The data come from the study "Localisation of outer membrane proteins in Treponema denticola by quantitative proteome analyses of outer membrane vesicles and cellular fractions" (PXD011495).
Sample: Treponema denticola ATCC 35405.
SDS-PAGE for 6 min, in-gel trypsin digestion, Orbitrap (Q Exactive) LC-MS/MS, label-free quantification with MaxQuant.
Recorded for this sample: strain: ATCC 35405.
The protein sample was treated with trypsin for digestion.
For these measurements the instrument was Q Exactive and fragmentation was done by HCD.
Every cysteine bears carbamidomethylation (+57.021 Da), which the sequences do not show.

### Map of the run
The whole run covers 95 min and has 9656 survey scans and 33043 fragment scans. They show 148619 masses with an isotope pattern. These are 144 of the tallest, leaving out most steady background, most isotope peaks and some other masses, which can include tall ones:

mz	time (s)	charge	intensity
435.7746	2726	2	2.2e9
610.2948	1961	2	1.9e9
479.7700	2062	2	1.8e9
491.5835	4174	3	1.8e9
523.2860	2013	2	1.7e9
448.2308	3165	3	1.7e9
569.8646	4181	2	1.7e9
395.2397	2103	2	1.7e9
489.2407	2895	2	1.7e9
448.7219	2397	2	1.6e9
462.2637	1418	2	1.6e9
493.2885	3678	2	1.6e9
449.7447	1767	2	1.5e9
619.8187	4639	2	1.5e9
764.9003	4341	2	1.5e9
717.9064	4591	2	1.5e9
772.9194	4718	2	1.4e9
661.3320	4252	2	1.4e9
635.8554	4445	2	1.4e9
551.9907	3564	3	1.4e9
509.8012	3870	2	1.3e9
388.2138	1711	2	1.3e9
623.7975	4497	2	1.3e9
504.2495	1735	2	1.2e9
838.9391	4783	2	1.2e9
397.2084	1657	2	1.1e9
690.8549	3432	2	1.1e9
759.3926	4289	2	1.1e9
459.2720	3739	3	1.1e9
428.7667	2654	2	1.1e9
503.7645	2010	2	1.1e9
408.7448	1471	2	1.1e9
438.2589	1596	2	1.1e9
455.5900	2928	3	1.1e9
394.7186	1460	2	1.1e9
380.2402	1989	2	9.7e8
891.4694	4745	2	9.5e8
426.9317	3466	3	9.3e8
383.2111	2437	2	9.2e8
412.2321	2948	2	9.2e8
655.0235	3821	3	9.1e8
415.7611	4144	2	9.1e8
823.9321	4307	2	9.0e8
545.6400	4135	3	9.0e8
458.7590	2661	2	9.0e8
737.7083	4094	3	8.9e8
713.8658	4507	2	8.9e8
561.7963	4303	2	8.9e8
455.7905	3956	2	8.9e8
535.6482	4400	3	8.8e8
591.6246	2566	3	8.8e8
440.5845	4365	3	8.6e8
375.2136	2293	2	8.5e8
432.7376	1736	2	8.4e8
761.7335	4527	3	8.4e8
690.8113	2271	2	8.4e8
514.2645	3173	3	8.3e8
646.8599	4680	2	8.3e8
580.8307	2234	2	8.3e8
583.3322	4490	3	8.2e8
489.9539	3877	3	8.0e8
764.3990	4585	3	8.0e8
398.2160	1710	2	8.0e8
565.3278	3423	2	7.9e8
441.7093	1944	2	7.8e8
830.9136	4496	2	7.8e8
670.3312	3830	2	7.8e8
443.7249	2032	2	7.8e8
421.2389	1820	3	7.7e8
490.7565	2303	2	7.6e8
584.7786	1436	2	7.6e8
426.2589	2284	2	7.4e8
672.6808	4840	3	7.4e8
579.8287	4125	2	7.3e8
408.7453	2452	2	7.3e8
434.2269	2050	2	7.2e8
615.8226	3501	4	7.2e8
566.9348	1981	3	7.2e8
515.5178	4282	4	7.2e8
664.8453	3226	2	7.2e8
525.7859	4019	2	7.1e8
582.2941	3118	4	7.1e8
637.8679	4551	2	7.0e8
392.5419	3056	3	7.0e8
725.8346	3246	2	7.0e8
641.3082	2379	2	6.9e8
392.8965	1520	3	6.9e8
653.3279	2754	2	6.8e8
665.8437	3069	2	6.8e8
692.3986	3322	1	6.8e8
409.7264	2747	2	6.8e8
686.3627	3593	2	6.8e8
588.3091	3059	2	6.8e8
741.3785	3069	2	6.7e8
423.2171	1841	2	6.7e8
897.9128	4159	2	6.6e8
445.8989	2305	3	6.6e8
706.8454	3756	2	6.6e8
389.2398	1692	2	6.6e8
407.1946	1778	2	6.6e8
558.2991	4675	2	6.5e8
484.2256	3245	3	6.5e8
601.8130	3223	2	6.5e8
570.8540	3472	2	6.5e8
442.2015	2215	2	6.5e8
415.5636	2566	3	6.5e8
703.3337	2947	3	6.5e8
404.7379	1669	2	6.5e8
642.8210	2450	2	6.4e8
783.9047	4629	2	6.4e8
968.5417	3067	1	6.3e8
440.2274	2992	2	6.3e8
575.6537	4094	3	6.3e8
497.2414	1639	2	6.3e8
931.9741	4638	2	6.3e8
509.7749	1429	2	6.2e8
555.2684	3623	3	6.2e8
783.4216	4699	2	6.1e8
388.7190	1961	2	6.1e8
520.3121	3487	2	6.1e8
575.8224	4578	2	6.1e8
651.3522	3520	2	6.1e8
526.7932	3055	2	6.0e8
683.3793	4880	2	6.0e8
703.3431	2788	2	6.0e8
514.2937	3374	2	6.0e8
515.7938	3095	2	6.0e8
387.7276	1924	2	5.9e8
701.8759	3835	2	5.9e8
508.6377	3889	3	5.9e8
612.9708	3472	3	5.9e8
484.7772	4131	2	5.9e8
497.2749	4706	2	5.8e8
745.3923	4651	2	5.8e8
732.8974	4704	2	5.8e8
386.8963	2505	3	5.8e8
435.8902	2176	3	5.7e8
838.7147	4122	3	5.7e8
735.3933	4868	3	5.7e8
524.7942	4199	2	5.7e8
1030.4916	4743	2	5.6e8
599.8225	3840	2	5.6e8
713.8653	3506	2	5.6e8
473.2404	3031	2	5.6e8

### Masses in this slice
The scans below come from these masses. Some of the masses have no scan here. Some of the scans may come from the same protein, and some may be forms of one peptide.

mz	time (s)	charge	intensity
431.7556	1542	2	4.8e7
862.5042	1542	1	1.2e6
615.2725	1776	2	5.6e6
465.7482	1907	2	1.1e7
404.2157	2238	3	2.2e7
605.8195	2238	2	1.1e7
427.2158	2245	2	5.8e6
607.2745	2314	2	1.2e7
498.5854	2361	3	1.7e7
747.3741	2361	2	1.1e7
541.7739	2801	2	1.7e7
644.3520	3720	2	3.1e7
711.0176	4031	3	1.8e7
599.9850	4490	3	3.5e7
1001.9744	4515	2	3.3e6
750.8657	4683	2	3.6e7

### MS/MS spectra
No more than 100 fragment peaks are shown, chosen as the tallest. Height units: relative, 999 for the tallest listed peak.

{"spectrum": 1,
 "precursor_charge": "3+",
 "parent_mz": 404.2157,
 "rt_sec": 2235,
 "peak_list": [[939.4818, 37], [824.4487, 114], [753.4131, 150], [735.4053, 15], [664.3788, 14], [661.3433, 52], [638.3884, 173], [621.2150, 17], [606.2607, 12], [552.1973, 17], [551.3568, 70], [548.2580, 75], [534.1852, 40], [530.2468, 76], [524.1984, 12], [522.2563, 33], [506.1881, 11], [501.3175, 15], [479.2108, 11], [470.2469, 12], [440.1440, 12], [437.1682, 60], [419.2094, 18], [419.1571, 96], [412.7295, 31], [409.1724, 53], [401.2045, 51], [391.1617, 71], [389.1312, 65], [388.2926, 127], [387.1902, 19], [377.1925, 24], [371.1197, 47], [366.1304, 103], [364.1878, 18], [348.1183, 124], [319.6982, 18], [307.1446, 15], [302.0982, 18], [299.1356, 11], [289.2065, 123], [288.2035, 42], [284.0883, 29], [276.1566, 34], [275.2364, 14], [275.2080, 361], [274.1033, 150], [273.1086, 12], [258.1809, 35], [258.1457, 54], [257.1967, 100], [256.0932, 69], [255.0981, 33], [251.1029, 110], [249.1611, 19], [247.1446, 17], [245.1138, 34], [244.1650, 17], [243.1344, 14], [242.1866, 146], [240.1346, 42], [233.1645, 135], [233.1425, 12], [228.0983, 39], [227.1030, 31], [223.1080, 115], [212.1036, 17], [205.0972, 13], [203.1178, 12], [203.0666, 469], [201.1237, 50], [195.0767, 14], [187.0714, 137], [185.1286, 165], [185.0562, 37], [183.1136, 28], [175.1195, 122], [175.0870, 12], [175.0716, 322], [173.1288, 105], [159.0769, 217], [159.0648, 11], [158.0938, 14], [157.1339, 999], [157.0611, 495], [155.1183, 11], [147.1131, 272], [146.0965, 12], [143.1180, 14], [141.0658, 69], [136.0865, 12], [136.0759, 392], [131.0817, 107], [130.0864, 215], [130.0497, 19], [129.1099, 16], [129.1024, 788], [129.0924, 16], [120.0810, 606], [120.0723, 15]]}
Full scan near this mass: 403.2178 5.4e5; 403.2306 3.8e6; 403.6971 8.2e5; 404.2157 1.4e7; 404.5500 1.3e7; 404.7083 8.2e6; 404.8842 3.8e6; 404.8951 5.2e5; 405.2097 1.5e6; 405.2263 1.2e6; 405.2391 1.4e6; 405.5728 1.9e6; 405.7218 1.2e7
Identified fragments: y1-18 (129.10) | y1-17 (130.09) | imm. Y (136.08) | y1 (147.11) | a2 (157.13) | b2 (185.13) | a3 (244.17) | int. SDA-18 (256.09) | y2-18 (257.20) | y2-17 (258.18) | int. SDA (274.10) | y2 (275.21) | int. DAD (302.10) | y5^2+ (319.70) | int. DSY-18 (348.12) | int. SYI (364.19) | int. DSY (366.13) | b4 (387.19) | y3 (388.29) | int. SDAD (389.13) | y7^2+ (412.73) | int. ADSY (437.17) | y8^2+ (470.25) | int. DSYI (479.21) | y4 (551.36) | y5 (638.39) | y6-18 (735.41) | y6 (753.41) | y7 (824.45) | y8 (939.48)
Peptide matches:
- ALSDADSYIKK: 0.99

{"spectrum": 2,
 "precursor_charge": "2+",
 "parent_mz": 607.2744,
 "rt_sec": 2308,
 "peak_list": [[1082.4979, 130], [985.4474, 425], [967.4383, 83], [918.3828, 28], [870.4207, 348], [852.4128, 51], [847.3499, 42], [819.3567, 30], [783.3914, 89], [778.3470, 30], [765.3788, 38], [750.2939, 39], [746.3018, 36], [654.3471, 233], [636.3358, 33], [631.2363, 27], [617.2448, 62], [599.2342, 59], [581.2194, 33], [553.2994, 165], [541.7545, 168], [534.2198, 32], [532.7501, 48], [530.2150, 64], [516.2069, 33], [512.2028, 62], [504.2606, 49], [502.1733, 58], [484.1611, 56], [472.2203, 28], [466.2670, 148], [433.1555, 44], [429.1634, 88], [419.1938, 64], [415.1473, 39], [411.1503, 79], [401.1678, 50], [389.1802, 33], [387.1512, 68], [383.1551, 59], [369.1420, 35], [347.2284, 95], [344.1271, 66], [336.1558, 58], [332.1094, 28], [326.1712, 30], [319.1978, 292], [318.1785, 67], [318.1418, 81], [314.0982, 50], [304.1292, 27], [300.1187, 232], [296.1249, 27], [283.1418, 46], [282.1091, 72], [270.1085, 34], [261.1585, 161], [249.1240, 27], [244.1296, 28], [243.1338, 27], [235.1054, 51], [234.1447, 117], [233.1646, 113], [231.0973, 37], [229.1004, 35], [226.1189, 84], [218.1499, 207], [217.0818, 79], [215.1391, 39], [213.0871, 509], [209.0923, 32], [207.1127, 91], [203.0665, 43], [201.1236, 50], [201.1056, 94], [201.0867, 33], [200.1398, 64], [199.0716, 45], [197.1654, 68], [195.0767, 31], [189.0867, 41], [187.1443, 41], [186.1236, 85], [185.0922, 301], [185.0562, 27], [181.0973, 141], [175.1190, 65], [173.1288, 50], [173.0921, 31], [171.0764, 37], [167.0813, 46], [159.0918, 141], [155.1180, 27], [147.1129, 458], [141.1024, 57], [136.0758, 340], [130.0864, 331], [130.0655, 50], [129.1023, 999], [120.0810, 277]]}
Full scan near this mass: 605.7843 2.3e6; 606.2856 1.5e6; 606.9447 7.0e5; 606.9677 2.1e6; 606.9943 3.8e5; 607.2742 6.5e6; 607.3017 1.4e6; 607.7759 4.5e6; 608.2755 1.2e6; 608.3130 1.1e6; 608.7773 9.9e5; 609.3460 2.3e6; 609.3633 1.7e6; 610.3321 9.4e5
Identified fragments: imm. F (120.08) | y1-18 (129.10) | y1-17 (130.09) | y1 (147.11) | y2-18 (200.14) | a2 (201.11) | y2-17 (201.12) | y2 (218.15) | b2 (229.10) | int. PDS-18 (282.11) | int. PDS (300.12) | int. DSE-18 (314.10) | y3 (319.20) | int. DSE (332.11) | int. TSF (336.16) | b3 (344.13) | int. PDSE (429.16) | int. DSET (433.16) | y4 (466.27) | y10-18^2+ (532.75) | y10^2+ (541.75) | y5 (553.30) | int. PDSETS (617.24) | y6-18 (636.34) | y6 (654.35) | y7-18 (765.38) | y7 (783.39) | y8-18 (852.41) | y8 (870.42) | y9-18 (967.44) | y9 (985.45) | y10 (1082.50)
Peptide matches:
- MPDSETSFTAK: 0.99

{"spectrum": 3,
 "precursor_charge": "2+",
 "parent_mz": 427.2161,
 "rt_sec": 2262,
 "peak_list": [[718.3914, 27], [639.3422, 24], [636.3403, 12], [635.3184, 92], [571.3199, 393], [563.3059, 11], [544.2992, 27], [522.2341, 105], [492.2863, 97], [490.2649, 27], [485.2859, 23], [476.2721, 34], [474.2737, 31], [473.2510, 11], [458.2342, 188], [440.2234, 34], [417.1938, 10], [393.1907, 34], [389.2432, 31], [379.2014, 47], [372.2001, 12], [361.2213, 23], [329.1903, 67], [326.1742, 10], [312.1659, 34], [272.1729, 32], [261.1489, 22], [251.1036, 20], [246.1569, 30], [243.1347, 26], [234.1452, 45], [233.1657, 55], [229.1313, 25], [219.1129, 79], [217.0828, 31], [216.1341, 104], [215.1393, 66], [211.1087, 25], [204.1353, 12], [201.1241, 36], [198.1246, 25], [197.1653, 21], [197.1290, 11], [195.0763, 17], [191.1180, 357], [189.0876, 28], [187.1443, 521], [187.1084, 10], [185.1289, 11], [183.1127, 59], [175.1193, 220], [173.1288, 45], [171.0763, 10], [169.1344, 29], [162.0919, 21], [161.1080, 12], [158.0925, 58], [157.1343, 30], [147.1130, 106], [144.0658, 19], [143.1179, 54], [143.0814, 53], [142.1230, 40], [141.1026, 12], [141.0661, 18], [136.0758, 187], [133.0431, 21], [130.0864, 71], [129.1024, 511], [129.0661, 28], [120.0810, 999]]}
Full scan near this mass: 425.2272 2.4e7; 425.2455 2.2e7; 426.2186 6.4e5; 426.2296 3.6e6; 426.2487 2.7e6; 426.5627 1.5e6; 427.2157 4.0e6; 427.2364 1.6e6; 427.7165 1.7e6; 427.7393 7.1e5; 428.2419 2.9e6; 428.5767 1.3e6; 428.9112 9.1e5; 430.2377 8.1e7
Identified fragments: imm. F (120.08) | y1-17 (158.09) | y1 (175.12) | a2 (191.12) | b2 (219.11) | y2-17 (229.13) | y2 (246.16) | y3 (393.19) | y4-64 (458.23) | y4 (522.23) | y5-64 (571.32) | y5 (635.32) | y6-64 (718.39)
Peptide matches:
- AFLEM[+15.9949]AR: 0.70

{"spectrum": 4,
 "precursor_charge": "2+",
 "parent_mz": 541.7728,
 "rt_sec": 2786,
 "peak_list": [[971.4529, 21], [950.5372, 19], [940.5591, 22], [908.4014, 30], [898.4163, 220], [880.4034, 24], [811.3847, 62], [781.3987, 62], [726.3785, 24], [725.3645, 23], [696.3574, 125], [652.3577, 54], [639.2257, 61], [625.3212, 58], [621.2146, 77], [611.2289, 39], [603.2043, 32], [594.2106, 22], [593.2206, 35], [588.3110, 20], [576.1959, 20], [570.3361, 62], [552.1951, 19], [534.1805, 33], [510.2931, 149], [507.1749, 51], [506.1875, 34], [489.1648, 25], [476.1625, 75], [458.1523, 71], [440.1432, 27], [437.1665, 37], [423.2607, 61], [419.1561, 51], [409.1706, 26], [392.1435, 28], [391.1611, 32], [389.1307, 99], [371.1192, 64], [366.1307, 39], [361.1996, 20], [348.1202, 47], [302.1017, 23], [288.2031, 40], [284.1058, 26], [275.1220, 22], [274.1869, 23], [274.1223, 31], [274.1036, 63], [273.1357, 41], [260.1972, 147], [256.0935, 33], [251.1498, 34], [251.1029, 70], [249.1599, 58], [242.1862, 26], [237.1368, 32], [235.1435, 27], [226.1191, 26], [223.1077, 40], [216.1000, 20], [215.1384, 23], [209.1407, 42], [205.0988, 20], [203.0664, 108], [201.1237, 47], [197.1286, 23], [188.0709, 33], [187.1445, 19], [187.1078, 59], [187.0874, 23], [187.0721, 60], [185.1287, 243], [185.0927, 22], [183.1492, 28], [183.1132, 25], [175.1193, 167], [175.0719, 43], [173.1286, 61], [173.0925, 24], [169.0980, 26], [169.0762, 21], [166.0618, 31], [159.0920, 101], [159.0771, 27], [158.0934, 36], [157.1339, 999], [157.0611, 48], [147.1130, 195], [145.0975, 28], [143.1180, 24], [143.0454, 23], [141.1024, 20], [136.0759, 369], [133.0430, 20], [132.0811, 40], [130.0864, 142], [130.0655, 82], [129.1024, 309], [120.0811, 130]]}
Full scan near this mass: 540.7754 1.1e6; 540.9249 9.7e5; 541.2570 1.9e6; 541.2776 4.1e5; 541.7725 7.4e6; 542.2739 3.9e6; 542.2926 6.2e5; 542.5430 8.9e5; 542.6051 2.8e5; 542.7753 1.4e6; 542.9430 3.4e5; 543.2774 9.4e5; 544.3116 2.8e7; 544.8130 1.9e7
Relative to scan 1, this peptide measures about 128.09 Da lighter. The peaks in common include that scan's b2 and y1. Shifted by that mass: scan 1's y3 to 260.20 (y2 here), y4 to 423.26 (y3 here), y5 to 510.29 (y4 here), y6 to 625.32 (y5 here), y7 to 696.36 (y6 here).
Identified fragments: y1-18 (129.10) | y1-17 (130.09) | imm. Y (136.08) | y1 (147.11) | a2 (157.13) | int. DA-28 (159.08) | int. LS-28 (173.13) | int. SD-28 (175.07) | int. LS-18 (183.11) | b2 (185.13) | int. DA (187.07) | int. LS (201.12) | int. SD (203.07) | int. SY-28 (223.11) | y2-18 (242.19) | int. SY (251.10) | int. SDA-18 (256.09) | y2 (260.20) | int. SDA (274.10) | int. DSY-18 (348.12) | int. DSY (366.13) | int. SDAD (389.13) | y3 (423.26) | int. ADSY (437.17) | y4 (510.29) | y5 (625.32) | y6 (696.36) | y7 (811.38) | y8-18 (880.40) | y8 (898.42)
Peptide matches:
- ALSDADSYIK: 0.99

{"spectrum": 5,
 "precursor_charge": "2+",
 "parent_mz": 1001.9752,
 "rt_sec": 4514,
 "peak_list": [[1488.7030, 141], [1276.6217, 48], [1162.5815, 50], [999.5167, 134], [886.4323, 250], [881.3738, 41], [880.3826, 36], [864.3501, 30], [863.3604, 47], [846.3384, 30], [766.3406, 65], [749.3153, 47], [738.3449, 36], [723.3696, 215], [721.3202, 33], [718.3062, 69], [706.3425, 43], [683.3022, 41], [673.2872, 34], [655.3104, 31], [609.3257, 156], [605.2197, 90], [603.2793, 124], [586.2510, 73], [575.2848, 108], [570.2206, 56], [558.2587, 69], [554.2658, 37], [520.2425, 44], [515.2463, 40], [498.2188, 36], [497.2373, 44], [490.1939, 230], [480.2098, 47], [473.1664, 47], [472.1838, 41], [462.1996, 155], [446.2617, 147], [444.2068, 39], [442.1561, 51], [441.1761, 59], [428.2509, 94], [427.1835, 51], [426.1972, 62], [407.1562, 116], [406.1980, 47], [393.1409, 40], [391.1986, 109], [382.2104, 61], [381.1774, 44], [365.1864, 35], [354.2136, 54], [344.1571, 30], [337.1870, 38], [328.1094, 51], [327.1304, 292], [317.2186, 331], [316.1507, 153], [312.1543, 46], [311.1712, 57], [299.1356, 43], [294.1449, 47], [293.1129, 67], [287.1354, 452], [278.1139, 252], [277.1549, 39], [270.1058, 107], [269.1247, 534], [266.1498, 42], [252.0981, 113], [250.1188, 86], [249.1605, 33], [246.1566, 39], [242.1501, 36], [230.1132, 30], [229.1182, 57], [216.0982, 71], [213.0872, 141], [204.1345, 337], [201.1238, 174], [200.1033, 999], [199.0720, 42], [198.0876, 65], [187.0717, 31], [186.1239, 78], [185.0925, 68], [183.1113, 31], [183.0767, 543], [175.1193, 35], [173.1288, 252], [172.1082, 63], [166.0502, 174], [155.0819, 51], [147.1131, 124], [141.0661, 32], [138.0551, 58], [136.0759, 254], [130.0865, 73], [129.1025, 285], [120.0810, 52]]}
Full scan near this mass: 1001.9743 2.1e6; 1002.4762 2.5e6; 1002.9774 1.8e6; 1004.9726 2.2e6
Identified fragments: y1-18 (129.10) | y1-17 (130.09) | imm. Y (136.08) | y1 (147.11) | a2 (172.11) | int. SL-28 (173.13) | b2-17 (183.08) | int. SL-18 (183.11) | int. DP-28 (185.09) | y2-18 (186.12) | int. QS-18 (198.09) | b2 (200.10) | int. SL (201.12) | y2 (204.13) | int. DP (213.09) | int. QS (216.10) | int. LD (229.12) | int. YL-28 (249.16) | int. NY-28 (250.12) | b3-18 (269.12) | b3-17 (270.11) | int. YL (277.15) | int. NY (278.11) | b3 (287.14) | int. YE (293.11) | int. SLD (316.15) | y3 (317.22) | int. PDN (327.13) | b4-18 (382.21) | int. NYL (391.20) | int. DNY (393.14) | int. YEL (406.20) | int. NYE (407.16) | y4-18 (428.25) | int. YNY (441.18) | int. DPDN (442.16) | int. QSLD (444.21) | y4 (446.26) | int. PDNY (490.19) | b5-18 (497.24) | b5-17 (498.22) | b5 (515.25) | int. NYEL (520.24) | int. NYLY (554.27) | int. YNYE (570.22) | int. PDNYL (603.28) | y5 (609.33) | y6-17 (706.34) | y6 (723.37) | int. PDNYLY (766.34) | y7 (886.43) | y8 (999.52) | y9 (1162.58) | y10 (1276.62) | y12 (1488.70)
Peptide matches:
- AQSLDPDNYLYNYELGK: 0.99

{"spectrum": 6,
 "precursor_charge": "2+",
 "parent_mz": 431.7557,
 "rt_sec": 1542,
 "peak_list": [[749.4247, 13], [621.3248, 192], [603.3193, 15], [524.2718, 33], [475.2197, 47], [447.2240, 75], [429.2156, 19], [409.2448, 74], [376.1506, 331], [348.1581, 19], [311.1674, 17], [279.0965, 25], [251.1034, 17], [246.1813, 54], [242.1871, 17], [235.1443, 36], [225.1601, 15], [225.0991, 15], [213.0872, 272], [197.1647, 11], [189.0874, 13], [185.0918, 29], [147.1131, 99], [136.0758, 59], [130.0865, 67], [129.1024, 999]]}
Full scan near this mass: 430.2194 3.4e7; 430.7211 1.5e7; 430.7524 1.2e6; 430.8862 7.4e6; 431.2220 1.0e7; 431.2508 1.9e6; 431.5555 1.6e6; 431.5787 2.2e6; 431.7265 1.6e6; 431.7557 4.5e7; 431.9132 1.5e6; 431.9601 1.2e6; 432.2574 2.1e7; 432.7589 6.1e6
Identified fragments: y1-18 (129.10) | y1-17 (130.09) | imm. Y (136.08) | y1 (147.11) | b2-17 (225.16) | b2 (242.19) | y2 (246.18) | y5^2+ (311.17) | int. PDY (376.15) | y3 (409.24) | int. PDYV (475.22) | y4 (524.27) | y5-18 (603.32) | y5 (621.32) | y6 (749.42)
Peptide matches:
- IKPDYVK: 0.95

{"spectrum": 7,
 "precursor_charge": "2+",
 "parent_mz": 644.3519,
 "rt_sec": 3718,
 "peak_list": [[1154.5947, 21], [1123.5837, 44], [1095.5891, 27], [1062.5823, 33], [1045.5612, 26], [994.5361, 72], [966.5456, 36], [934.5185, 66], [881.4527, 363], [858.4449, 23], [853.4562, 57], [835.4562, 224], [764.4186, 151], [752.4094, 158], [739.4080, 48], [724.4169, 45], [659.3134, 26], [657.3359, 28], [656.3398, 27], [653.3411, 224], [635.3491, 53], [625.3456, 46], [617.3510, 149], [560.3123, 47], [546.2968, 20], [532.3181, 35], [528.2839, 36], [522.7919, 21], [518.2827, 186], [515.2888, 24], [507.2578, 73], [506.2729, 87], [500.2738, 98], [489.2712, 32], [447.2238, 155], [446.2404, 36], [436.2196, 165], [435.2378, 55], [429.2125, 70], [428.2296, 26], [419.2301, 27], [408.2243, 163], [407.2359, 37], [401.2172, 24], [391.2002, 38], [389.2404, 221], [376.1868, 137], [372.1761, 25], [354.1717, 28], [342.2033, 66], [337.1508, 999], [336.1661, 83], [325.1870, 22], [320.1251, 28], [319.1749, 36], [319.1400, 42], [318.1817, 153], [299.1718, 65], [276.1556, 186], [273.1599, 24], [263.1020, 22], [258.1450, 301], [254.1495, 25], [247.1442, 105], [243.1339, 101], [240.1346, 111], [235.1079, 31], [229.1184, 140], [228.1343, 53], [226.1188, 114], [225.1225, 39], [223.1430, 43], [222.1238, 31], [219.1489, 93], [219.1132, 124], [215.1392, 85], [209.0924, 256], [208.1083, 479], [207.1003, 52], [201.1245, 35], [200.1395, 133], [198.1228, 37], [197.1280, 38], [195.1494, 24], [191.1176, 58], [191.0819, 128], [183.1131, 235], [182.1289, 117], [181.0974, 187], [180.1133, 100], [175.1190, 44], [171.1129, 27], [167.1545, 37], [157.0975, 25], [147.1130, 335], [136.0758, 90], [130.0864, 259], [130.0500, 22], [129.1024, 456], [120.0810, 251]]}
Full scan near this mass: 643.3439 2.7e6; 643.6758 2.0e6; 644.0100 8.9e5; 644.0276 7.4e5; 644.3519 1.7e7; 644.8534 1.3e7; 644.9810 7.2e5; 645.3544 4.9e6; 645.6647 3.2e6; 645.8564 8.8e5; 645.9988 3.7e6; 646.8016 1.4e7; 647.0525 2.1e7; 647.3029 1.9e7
Identified fragments: imm. F (120.08) | y1-18 (129.10) | y1-17 (130.09) | y1 (147.11) | int. VA (171.11) | int. AF-28 (191.12) | a2 (198.12) | int. QV-28 (200.14) | int. VE-28 (201.12) | b2-18 (208.11) | b2-17 (209.09) | int. EL-28 (215.14) | int. AF (219.11) | int. FV-28 (219.15) | int. EL-18 (225.12) | b2 (226.12) | int. QV (228.13) | int. VE (229.12) | int. EL (243.13) | int. FV (247.14) | y2-18 (258.15) | y2 (276.16) | int. QVA (299.17) | int. VAF (318.18) | int. PQV (325.19) | b3-18 (336.17) | b3-17 (337.15) | int. VEL (342.20) | int. ELE (372.18) | int. FVE (376.19) | y3 (389.24) | b4-18 (435.24) | b4-17 (436.22) | int. QVAF (446.24) | int. AFVE (447.22) | int. FVEL (489.27) | y4-18 (500.27) | b5-18 (506.27) | b5-17 (507.26) | y4 (518.28) | y9-18^2+ (522.79) | y5 (617.35) | precursor-18^2+ (635.35) | b6-18 (653.34) | b7-18 (752.41) | y6 (764.42) | y7 (835.46) | b8-18 (881.45) | y8 (934.52) | b9-18 (994.54) | y9-17 (1045.56) | y9 (1062.58) | b10-18 (1123.58)
Peptide matches:
- QPQVAFVELEK: 0.99

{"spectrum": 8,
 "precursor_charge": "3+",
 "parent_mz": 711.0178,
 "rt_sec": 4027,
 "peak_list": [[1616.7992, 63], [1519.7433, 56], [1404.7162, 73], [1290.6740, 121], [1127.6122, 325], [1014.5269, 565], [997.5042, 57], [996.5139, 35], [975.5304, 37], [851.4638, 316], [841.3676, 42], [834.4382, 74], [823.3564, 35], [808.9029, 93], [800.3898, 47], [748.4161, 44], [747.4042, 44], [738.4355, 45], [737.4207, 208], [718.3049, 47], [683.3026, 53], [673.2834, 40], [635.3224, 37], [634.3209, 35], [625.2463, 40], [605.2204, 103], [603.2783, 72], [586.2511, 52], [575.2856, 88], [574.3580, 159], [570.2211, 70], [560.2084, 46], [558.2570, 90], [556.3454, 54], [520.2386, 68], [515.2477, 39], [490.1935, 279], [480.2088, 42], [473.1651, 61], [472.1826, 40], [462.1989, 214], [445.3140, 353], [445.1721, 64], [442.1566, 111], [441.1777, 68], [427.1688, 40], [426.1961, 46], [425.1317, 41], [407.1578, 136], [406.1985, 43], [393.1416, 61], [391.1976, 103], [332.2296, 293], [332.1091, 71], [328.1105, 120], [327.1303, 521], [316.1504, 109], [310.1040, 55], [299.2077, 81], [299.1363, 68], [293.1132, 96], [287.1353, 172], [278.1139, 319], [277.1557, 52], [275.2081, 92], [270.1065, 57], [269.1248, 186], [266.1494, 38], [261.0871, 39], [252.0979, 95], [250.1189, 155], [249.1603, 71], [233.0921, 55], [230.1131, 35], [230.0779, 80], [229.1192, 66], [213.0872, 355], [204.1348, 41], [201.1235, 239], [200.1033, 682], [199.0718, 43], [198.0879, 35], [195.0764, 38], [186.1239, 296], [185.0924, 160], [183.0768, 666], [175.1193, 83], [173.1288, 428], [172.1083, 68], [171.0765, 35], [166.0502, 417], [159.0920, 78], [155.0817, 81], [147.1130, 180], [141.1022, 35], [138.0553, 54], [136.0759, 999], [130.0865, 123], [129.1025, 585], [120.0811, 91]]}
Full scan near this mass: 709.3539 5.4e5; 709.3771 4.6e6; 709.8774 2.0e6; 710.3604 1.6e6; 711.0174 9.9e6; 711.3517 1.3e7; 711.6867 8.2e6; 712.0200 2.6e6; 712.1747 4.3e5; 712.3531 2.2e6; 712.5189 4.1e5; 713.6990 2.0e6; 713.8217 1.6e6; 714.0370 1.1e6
Compared with scan 5, this peptide measures about 128.10 Da heavier. The peaks in common include scan 5's b2, b3, b5 and y1. Moved by the same mass: that scan's y2 to 332.23 (y3 here), y3 to 445.31 (y4 here), y4 to 574.36 (y5 here), y5 to 737.42 (y6 here), y6 to 851.46 (y7 here).
Identified fragments: y1-18 (129.10) | y1-17 (130.09) | imm. Y (136.08) | y1 (147.11) | a2 (172.11) | int. SL-28 (173.13) | b2-17 (183.08) | int. DP-28 (185.09) | int. GK (186.12) | b2 (200.10) | int. SL (201.12) | int. DP (213.09) | int. LD (229.12) | int. DN (230.08) | int. YL-28 (249.16) | int. NY-28 (250.12) | b3-18 (269.12) | b3-17 (270.11) | y2 (275.21) | int. YL (277.16) | int. NY (278.11) | b3 (287.14) | int. YE (293.11) | int. LGK (299.21) | int. SLD (316.15) | int. PDN (327.13) | y3 (332.23) | int. NYL (391.20) | int. DNY (393.14) | int. YEL (406.20) | int. NYE (407.16) | int. YNY (441.18) | int. DPDN (442.16) | y4 (445.31) | int. PDNY (490.19) | b5 (515.25) | int. NYEL (520.24) | y5-18 (556.35) | int. YNYE (570.22) | y5 (574.36) | int. PDNYL (603.28) | y6 (737.42) | y13-17^2+ (800.39) | y13^2+ (808.90) | b8-18 (823.36) | y7-17 (834.44) | b8 (841.37) | y7 (851.46) | y8-18 (996.51) | y8-17 (997.50) | y8 (1014.53) | y9 (1127.61) | y10 (1290.67) | y11 (1404.72) | y12 (1519.74) | y13 (1616.80)
Peptide matches:
- AQSLDPDNYLYNYELGKK: 0.99

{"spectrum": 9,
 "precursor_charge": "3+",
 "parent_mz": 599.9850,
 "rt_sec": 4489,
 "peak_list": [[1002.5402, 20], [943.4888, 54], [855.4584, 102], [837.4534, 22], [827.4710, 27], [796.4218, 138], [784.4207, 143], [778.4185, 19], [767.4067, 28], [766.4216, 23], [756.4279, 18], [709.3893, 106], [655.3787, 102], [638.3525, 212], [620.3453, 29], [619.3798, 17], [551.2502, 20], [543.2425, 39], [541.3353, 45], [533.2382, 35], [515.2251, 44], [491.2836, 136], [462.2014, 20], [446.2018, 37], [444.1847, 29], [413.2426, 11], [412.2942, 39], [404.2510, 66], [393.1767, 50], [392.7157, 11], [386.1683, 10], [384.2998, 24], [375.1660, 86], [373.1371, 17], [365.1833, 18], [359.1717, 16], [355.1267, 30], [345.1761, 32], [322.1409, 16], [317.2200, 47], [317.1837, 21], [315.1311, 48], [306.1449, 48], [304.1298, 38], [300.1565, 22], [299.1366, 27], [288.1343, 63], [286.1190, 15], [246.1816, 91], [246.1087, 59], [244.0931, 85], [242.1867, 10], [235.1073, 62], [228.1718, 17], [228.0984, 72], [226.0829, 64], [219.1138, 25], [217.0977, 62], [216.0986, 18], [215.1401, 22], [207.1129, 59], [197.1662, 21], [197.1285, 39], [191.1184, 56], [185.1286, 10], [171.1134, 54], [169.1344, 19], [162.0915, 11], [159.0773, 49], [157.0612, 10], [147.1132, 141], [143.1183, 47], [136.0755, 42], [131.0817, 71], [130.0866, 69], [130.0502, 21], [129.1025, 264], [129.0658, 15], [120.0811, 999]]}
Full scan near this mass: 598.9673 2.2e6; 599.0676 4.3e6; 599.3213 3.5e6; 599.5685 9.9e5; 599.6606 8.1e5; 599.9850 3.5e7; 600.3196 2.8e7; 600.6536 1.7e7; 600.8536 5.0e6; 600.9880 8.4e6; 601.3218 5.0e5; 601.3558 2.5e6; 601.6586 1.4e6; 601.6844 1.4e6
Identified fragments: imm. F (120.08) | y1-18 (129.10) | y1-17 (130.09) | int. SA-28 (131.08) | int. LG-28 (143.12) | y1 (147.11) | int. SA (159.08) | int. LG (171.11) | int. AF-28 (191.12) | int. FS-28 (207.11) | int. EN-28 (216.10) | int. FS-18 (217.10) | int. AF (219.11) | int. EN-18 (226.08) | int. SSA-18 (228.10) | y2-18 (228.17) | int. FS (235.11) | b2 (242.19) | int. EN (244.09) | int. SSA (246.11) | y2 (246.18) | int. AFS-18 (288.13) | int. GLE (300.16) | int. FSS-18 (304.13) | int. AFS (306.14) | int. NEA (315.13) | y3 (317.22) | int. FSS (322.14) | int. SSAV (345.18) | int. ENE-18 (355.13) | int. ENE (373.14) | a4 (384.30) | b7^2+ (392.72) | int. SAFS (393.18) | y4 (404.25) | b4 (412.29) | int. LGLE (413.24) | int. NEAF (462.20) | y5 (491.28) | b5 (541.34) | y6-18 (620.35) | y6 (638.35) | b6 (655.38) | y7 (709.39) | a7 (756.43) | y8-18 (778.42) | b7 (784.42) | y8 (796.42) | b8-18 (837.45) | b8 (855.46) | y9 (943.49)
Peptide matches:
- KLGLENEAFSAFSSAVK: 0.99

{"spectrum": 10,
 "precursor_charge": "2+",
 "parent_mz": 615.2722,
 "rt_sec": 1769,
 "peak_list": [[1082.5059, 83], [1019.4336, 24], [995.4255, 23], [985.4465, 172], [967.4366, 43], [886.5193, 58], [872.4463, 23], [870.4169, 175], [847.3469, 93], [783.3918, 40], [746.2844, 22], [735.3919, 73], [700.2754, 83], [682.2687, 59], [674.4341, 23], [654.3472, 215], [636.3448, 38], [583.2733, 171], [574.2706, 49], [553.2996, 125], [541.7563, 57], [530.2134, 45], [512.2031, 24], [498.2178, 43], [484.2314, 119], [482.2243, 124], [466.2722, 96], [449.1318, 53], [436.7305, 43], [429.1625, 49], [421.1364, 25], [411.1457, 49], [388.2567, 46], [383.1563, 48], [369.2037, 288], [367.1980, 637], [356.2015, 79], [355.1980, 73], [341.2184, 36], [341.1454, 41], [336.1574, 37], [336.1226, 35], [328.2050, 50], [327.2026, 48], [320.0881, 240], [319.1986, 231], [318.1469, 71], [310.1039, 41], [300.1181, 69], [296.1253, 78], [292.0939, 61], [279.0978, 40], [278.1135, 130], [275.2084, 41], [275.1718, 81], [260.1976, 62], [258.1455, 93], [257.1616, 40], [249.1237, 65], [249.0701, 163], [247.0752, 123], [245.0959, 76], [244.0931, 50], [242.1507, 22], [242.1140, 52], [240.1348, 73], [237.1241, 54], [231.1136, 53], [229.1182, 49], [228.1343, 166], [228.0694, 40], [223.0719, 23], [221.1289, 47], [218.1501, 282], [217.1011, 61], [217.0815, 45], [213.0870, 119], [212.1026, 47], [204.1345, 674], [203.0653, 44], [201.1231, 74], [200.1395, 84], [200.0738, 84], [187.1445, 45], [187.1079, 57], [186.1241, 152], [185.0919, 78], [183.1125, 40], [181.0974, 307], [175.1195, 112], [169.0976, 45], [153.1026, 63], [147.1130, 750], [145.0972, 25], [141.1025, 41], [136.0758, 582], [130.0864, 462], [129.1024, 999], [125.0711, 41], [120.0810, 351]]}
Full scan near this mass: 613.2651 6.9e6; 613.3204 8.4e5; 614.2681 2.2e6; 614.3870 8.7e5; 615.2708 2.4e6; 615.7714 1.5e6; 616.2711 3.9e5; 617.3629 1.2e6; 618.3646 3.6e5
Compared with scan 2, this peptide measures about 16.00 Da heavier. The peaks in common include scan 2's y4, y5, y6, y7, y8, y9, y10 and y10^2+. Moved by the same mass: that scan's b2 to 245.10.
Identified fragments: imm. F (120.08) | y1-18 (129.10) | y1-17 (130.09) | y1 (147.11) | b2-64 (181.10) | y2-18 (200.14) | y2-17 (201.12) | a2 (217.10) | y2 (218.15) | b2 (245.10) | b3-64 (296.13) | int. PDS (300.12) | int. TSF-18 (318.15) | y3 (319.20) | int. TSF (336.16) | b4-64 (383.16) | int. PDSE (429.16) | y4 (466.27) | b5-64 (512.20) | int. PDSET (530.21) | y10^2+ (541.76) | y5 (553.30) | precursor-64^2+ (583.27) | y6-18 (636.34) | y6 (654.35) | b7-64 (700.28) | y7 (783.39) | b8-64 (847.35) | y8 (870.42) | y9-18 (967.44) | y9 (985.45) | b10-64 (1019.43) | y10 (1082.51)
Peptide matches:
- M[+15.9949]PDSETSFTAK: 0.99

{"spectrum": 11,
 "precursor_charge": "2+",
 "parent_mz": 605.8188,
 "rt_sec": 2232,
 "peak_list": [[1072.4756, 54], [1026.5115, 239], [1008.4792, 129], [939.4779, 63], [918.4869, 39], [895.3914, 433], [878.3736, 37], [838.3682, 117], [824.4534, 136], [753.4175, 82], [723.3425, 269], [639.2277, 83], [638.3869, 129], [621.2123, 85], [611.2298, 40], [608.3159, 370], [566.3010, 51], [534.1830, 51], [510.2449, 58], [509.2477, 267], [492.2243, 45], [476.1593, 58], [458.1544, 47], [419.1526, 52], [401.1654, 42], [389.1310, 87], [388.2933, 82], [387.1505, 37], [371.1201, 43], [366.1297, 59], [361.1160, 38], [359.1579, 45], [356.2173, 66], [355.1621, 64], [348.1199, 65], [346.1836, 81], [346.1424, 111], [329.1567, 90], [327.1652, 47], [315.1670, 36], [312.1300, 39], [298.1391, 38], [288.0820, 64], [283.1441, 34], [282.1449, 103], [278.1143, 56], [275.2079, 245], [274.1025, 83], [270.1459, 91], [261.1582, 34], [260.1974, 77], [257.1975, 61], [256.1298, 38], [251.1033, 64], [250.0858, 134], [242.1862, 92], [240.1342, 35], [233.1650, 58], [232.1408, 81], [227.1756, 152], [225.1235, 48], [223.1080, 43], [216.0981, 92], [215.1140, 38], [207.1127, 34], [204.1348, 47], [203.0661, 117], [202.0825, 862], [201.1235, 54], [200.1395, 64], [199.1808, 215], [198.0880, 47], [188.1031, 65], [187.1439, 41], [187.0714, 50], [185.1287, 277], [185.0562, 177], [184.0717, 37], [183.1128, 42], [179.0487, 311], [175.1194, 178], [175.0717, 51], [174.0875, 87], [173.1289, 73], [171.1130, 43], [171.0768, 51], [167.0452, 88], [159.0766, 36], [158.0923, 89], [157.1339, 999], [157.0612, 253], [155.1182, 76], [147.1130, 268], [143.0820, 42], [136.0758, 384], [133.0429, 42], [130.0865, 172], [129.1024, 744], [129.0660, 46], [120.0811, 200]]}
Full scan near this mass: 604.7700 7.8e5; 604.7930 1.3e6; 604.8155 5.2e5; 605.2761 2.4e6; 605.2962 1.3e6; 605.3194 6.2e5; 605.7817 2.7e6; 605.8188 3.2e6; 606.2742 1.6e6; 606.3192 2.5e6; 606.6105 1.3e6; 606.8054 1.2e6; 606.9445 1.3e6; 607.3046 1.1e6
Same neutral mass as scan 1, at another charge and at about the same time. Shared peaks include that scan's b2, y1, y2, y3, y5, y6, y7 and y8.
Identified fragments: y1-18 (129.10) | y1-17 (130.09) | imm. Y (136.08) | y1 (147.11) | a2 (157.13) | b2 (185.13) | y2-18 (257.20) | int. SDA (274.10) | y2 (275.21) | int. DSY-18 (348.12) | int. DSY (366.13) | y3 (388.29) | int. SDAD (389.13) | y5 (638.39) | y6 (753.42) | y7 (824.45) | y8 (939.48) | y9 (1026.51)
Peptide matches:
- ALSDADSYIKK: 0.99

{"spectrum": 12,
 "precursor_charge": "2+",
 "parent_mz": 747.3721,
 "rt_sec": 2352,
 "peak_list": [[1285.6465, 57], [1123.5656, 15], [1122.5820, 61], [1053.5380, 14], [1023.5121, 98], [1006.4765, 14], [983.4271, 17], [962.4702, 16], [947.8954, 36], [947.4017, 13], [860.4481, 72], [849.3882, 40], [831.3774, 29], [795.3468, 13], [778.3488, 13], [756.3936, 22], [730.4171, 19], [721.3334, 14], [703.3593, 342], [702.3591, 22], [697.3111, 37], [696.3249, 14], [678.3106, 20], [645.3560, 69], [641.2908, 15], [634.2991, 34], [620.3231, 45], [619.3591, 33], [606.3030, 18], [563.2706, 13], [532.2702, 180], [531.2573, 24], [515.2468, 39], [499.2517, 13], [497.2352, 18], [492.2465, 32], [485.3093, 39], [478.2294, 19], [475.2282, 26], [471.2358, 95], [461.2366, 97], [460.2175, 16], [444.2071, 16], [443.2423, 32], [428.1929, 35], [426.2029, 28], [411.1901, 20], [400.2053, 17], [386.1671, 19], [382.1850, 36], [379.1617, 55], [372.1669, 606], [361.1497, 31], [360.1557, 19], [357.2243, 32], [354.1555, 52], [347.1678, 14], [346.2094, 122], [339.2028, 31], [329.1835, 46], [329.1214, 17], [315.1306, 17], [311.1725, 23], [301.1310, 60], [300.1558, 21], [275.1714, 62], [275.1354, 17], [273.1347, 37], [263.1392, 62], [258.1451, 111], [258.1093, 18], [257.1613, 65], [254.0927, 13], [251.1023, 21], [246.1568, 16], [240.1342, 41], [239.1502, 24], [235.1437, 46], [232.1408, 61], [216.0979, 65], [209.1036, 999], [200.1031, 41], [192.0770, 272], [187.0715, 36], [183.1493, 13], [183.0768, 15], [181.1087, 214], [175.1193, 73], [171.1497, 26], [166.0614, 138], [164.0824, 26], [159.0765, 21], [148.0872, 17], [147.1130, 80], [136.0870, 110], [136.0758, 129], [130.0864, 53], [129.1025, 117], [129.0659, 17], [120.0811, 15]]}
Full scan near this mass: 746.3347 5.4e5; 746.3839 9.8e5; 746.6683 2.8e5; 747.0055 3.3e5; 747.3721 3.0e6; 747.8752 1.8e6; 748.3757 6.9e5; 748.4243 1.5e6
Identified fragments: y1-18 (129.10) | y1-17 (130.09) | imm. Y (136.08) | y1 (147.11) | int. AD-28 (159.08) | a2 (181.11) | int. AD (187.07) | int. AQ (200.10) | b2 (209.10) | int. SQ (216.10) | int. YV-28 (235.14) | int. YS (251.10) | y2-18 (257.16) | int. ADA (258.11) | y2-17 (258.15) | int. YV (263.14) | int. HY-28 (273.13) | y2 (275.17) | int. IAD (300.16) | int. HY (301.13) | int. DAQ (315.13) | y3-17 (329.18) | y3 (346.21) | b3-18 (354.16) | int. YSQ-18 (361.15) | b3 (372.17) | int. YSQ (379.16) | int. ADAQ (386.17) | int. YVY (426.20) | a4 (443.24) | y4-17 (444.21) | y4 (461.24) | b4 (471.24) | int. VYSQ (478.23) | int. YSQI (492.25) | y5-17 (515.25) | y5 (532.27) | a5 (606.30) | b5 (634.30) | y6 (645.36) | b6 (721.33) | y7-17 (756.39) | b7-18 (831.38) | b7 (849.39) | y8 (860.45) | b8 (962.47) | y9-17 (1006.48) | y9 (1023.51) | y10 (1122.58) | y11 (1285.65)
Peptide matches:
- AHYVYSQIADAQK: 0.99

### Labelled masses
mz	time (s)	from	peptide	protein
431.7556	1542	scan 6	IKPDYVK	TPR domain protein (Q73NM5)
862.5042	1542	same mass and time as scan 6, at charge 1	IKPDYVK	TPR domain protein (Q73NM5)
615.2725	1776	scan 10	M[+15.9949]PDSETSFTAK	TPR domain protein (Q73NM5)
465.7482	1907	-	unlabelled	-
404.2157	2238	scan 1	ALSDADSYIKK	TPR domain protein (Q73NM5)
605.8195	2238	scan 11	ALSDADSYIKK	TPR domain protein (Q73NM5)
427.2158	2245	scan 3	AFLEM[+15.9949]AR (uncertain)	TPR domain protein (Q73NM5), if the peptide is right
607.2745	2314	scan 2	MPDSETSFTAK	TPR domain protein (Q73NM5)
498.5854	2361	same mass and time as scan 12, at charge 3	AHYVYSQIADAQK	TPR domain protein (Q73NM5)
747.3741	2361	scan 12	AHYVYSQIADAQK	TPR domain protein (Q73NM5)
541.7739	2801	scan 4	ALSDADSYIK	TPR domain protein (Q73NM5)
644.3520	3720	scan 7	QPQVAFVELEK	TPR domain protein (Q73NM5)
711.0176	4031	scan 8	AQSLDPDNYLYNYELGKK	TPR domain protein (Q73NM5)
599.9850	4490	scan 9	KLGLENEAFSAFSSAVK	TPR domain protein (Q73NM5)
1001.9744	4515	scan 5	AQSLDPDNYLYNYELGK	TPR domain protein (Q73NM5)
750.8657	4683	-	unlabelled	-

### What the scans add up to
- Scans 1, 2, 4, 5, 6, 7, 8, 9, 10, 11 and 12: 9 peptides of TPR domain protein (TDE_1127, Q73NM5). These scans cover residues 285-295, 320-330, 341-382 and 419-442 of its 725 residues. Scan 3 may belong here too.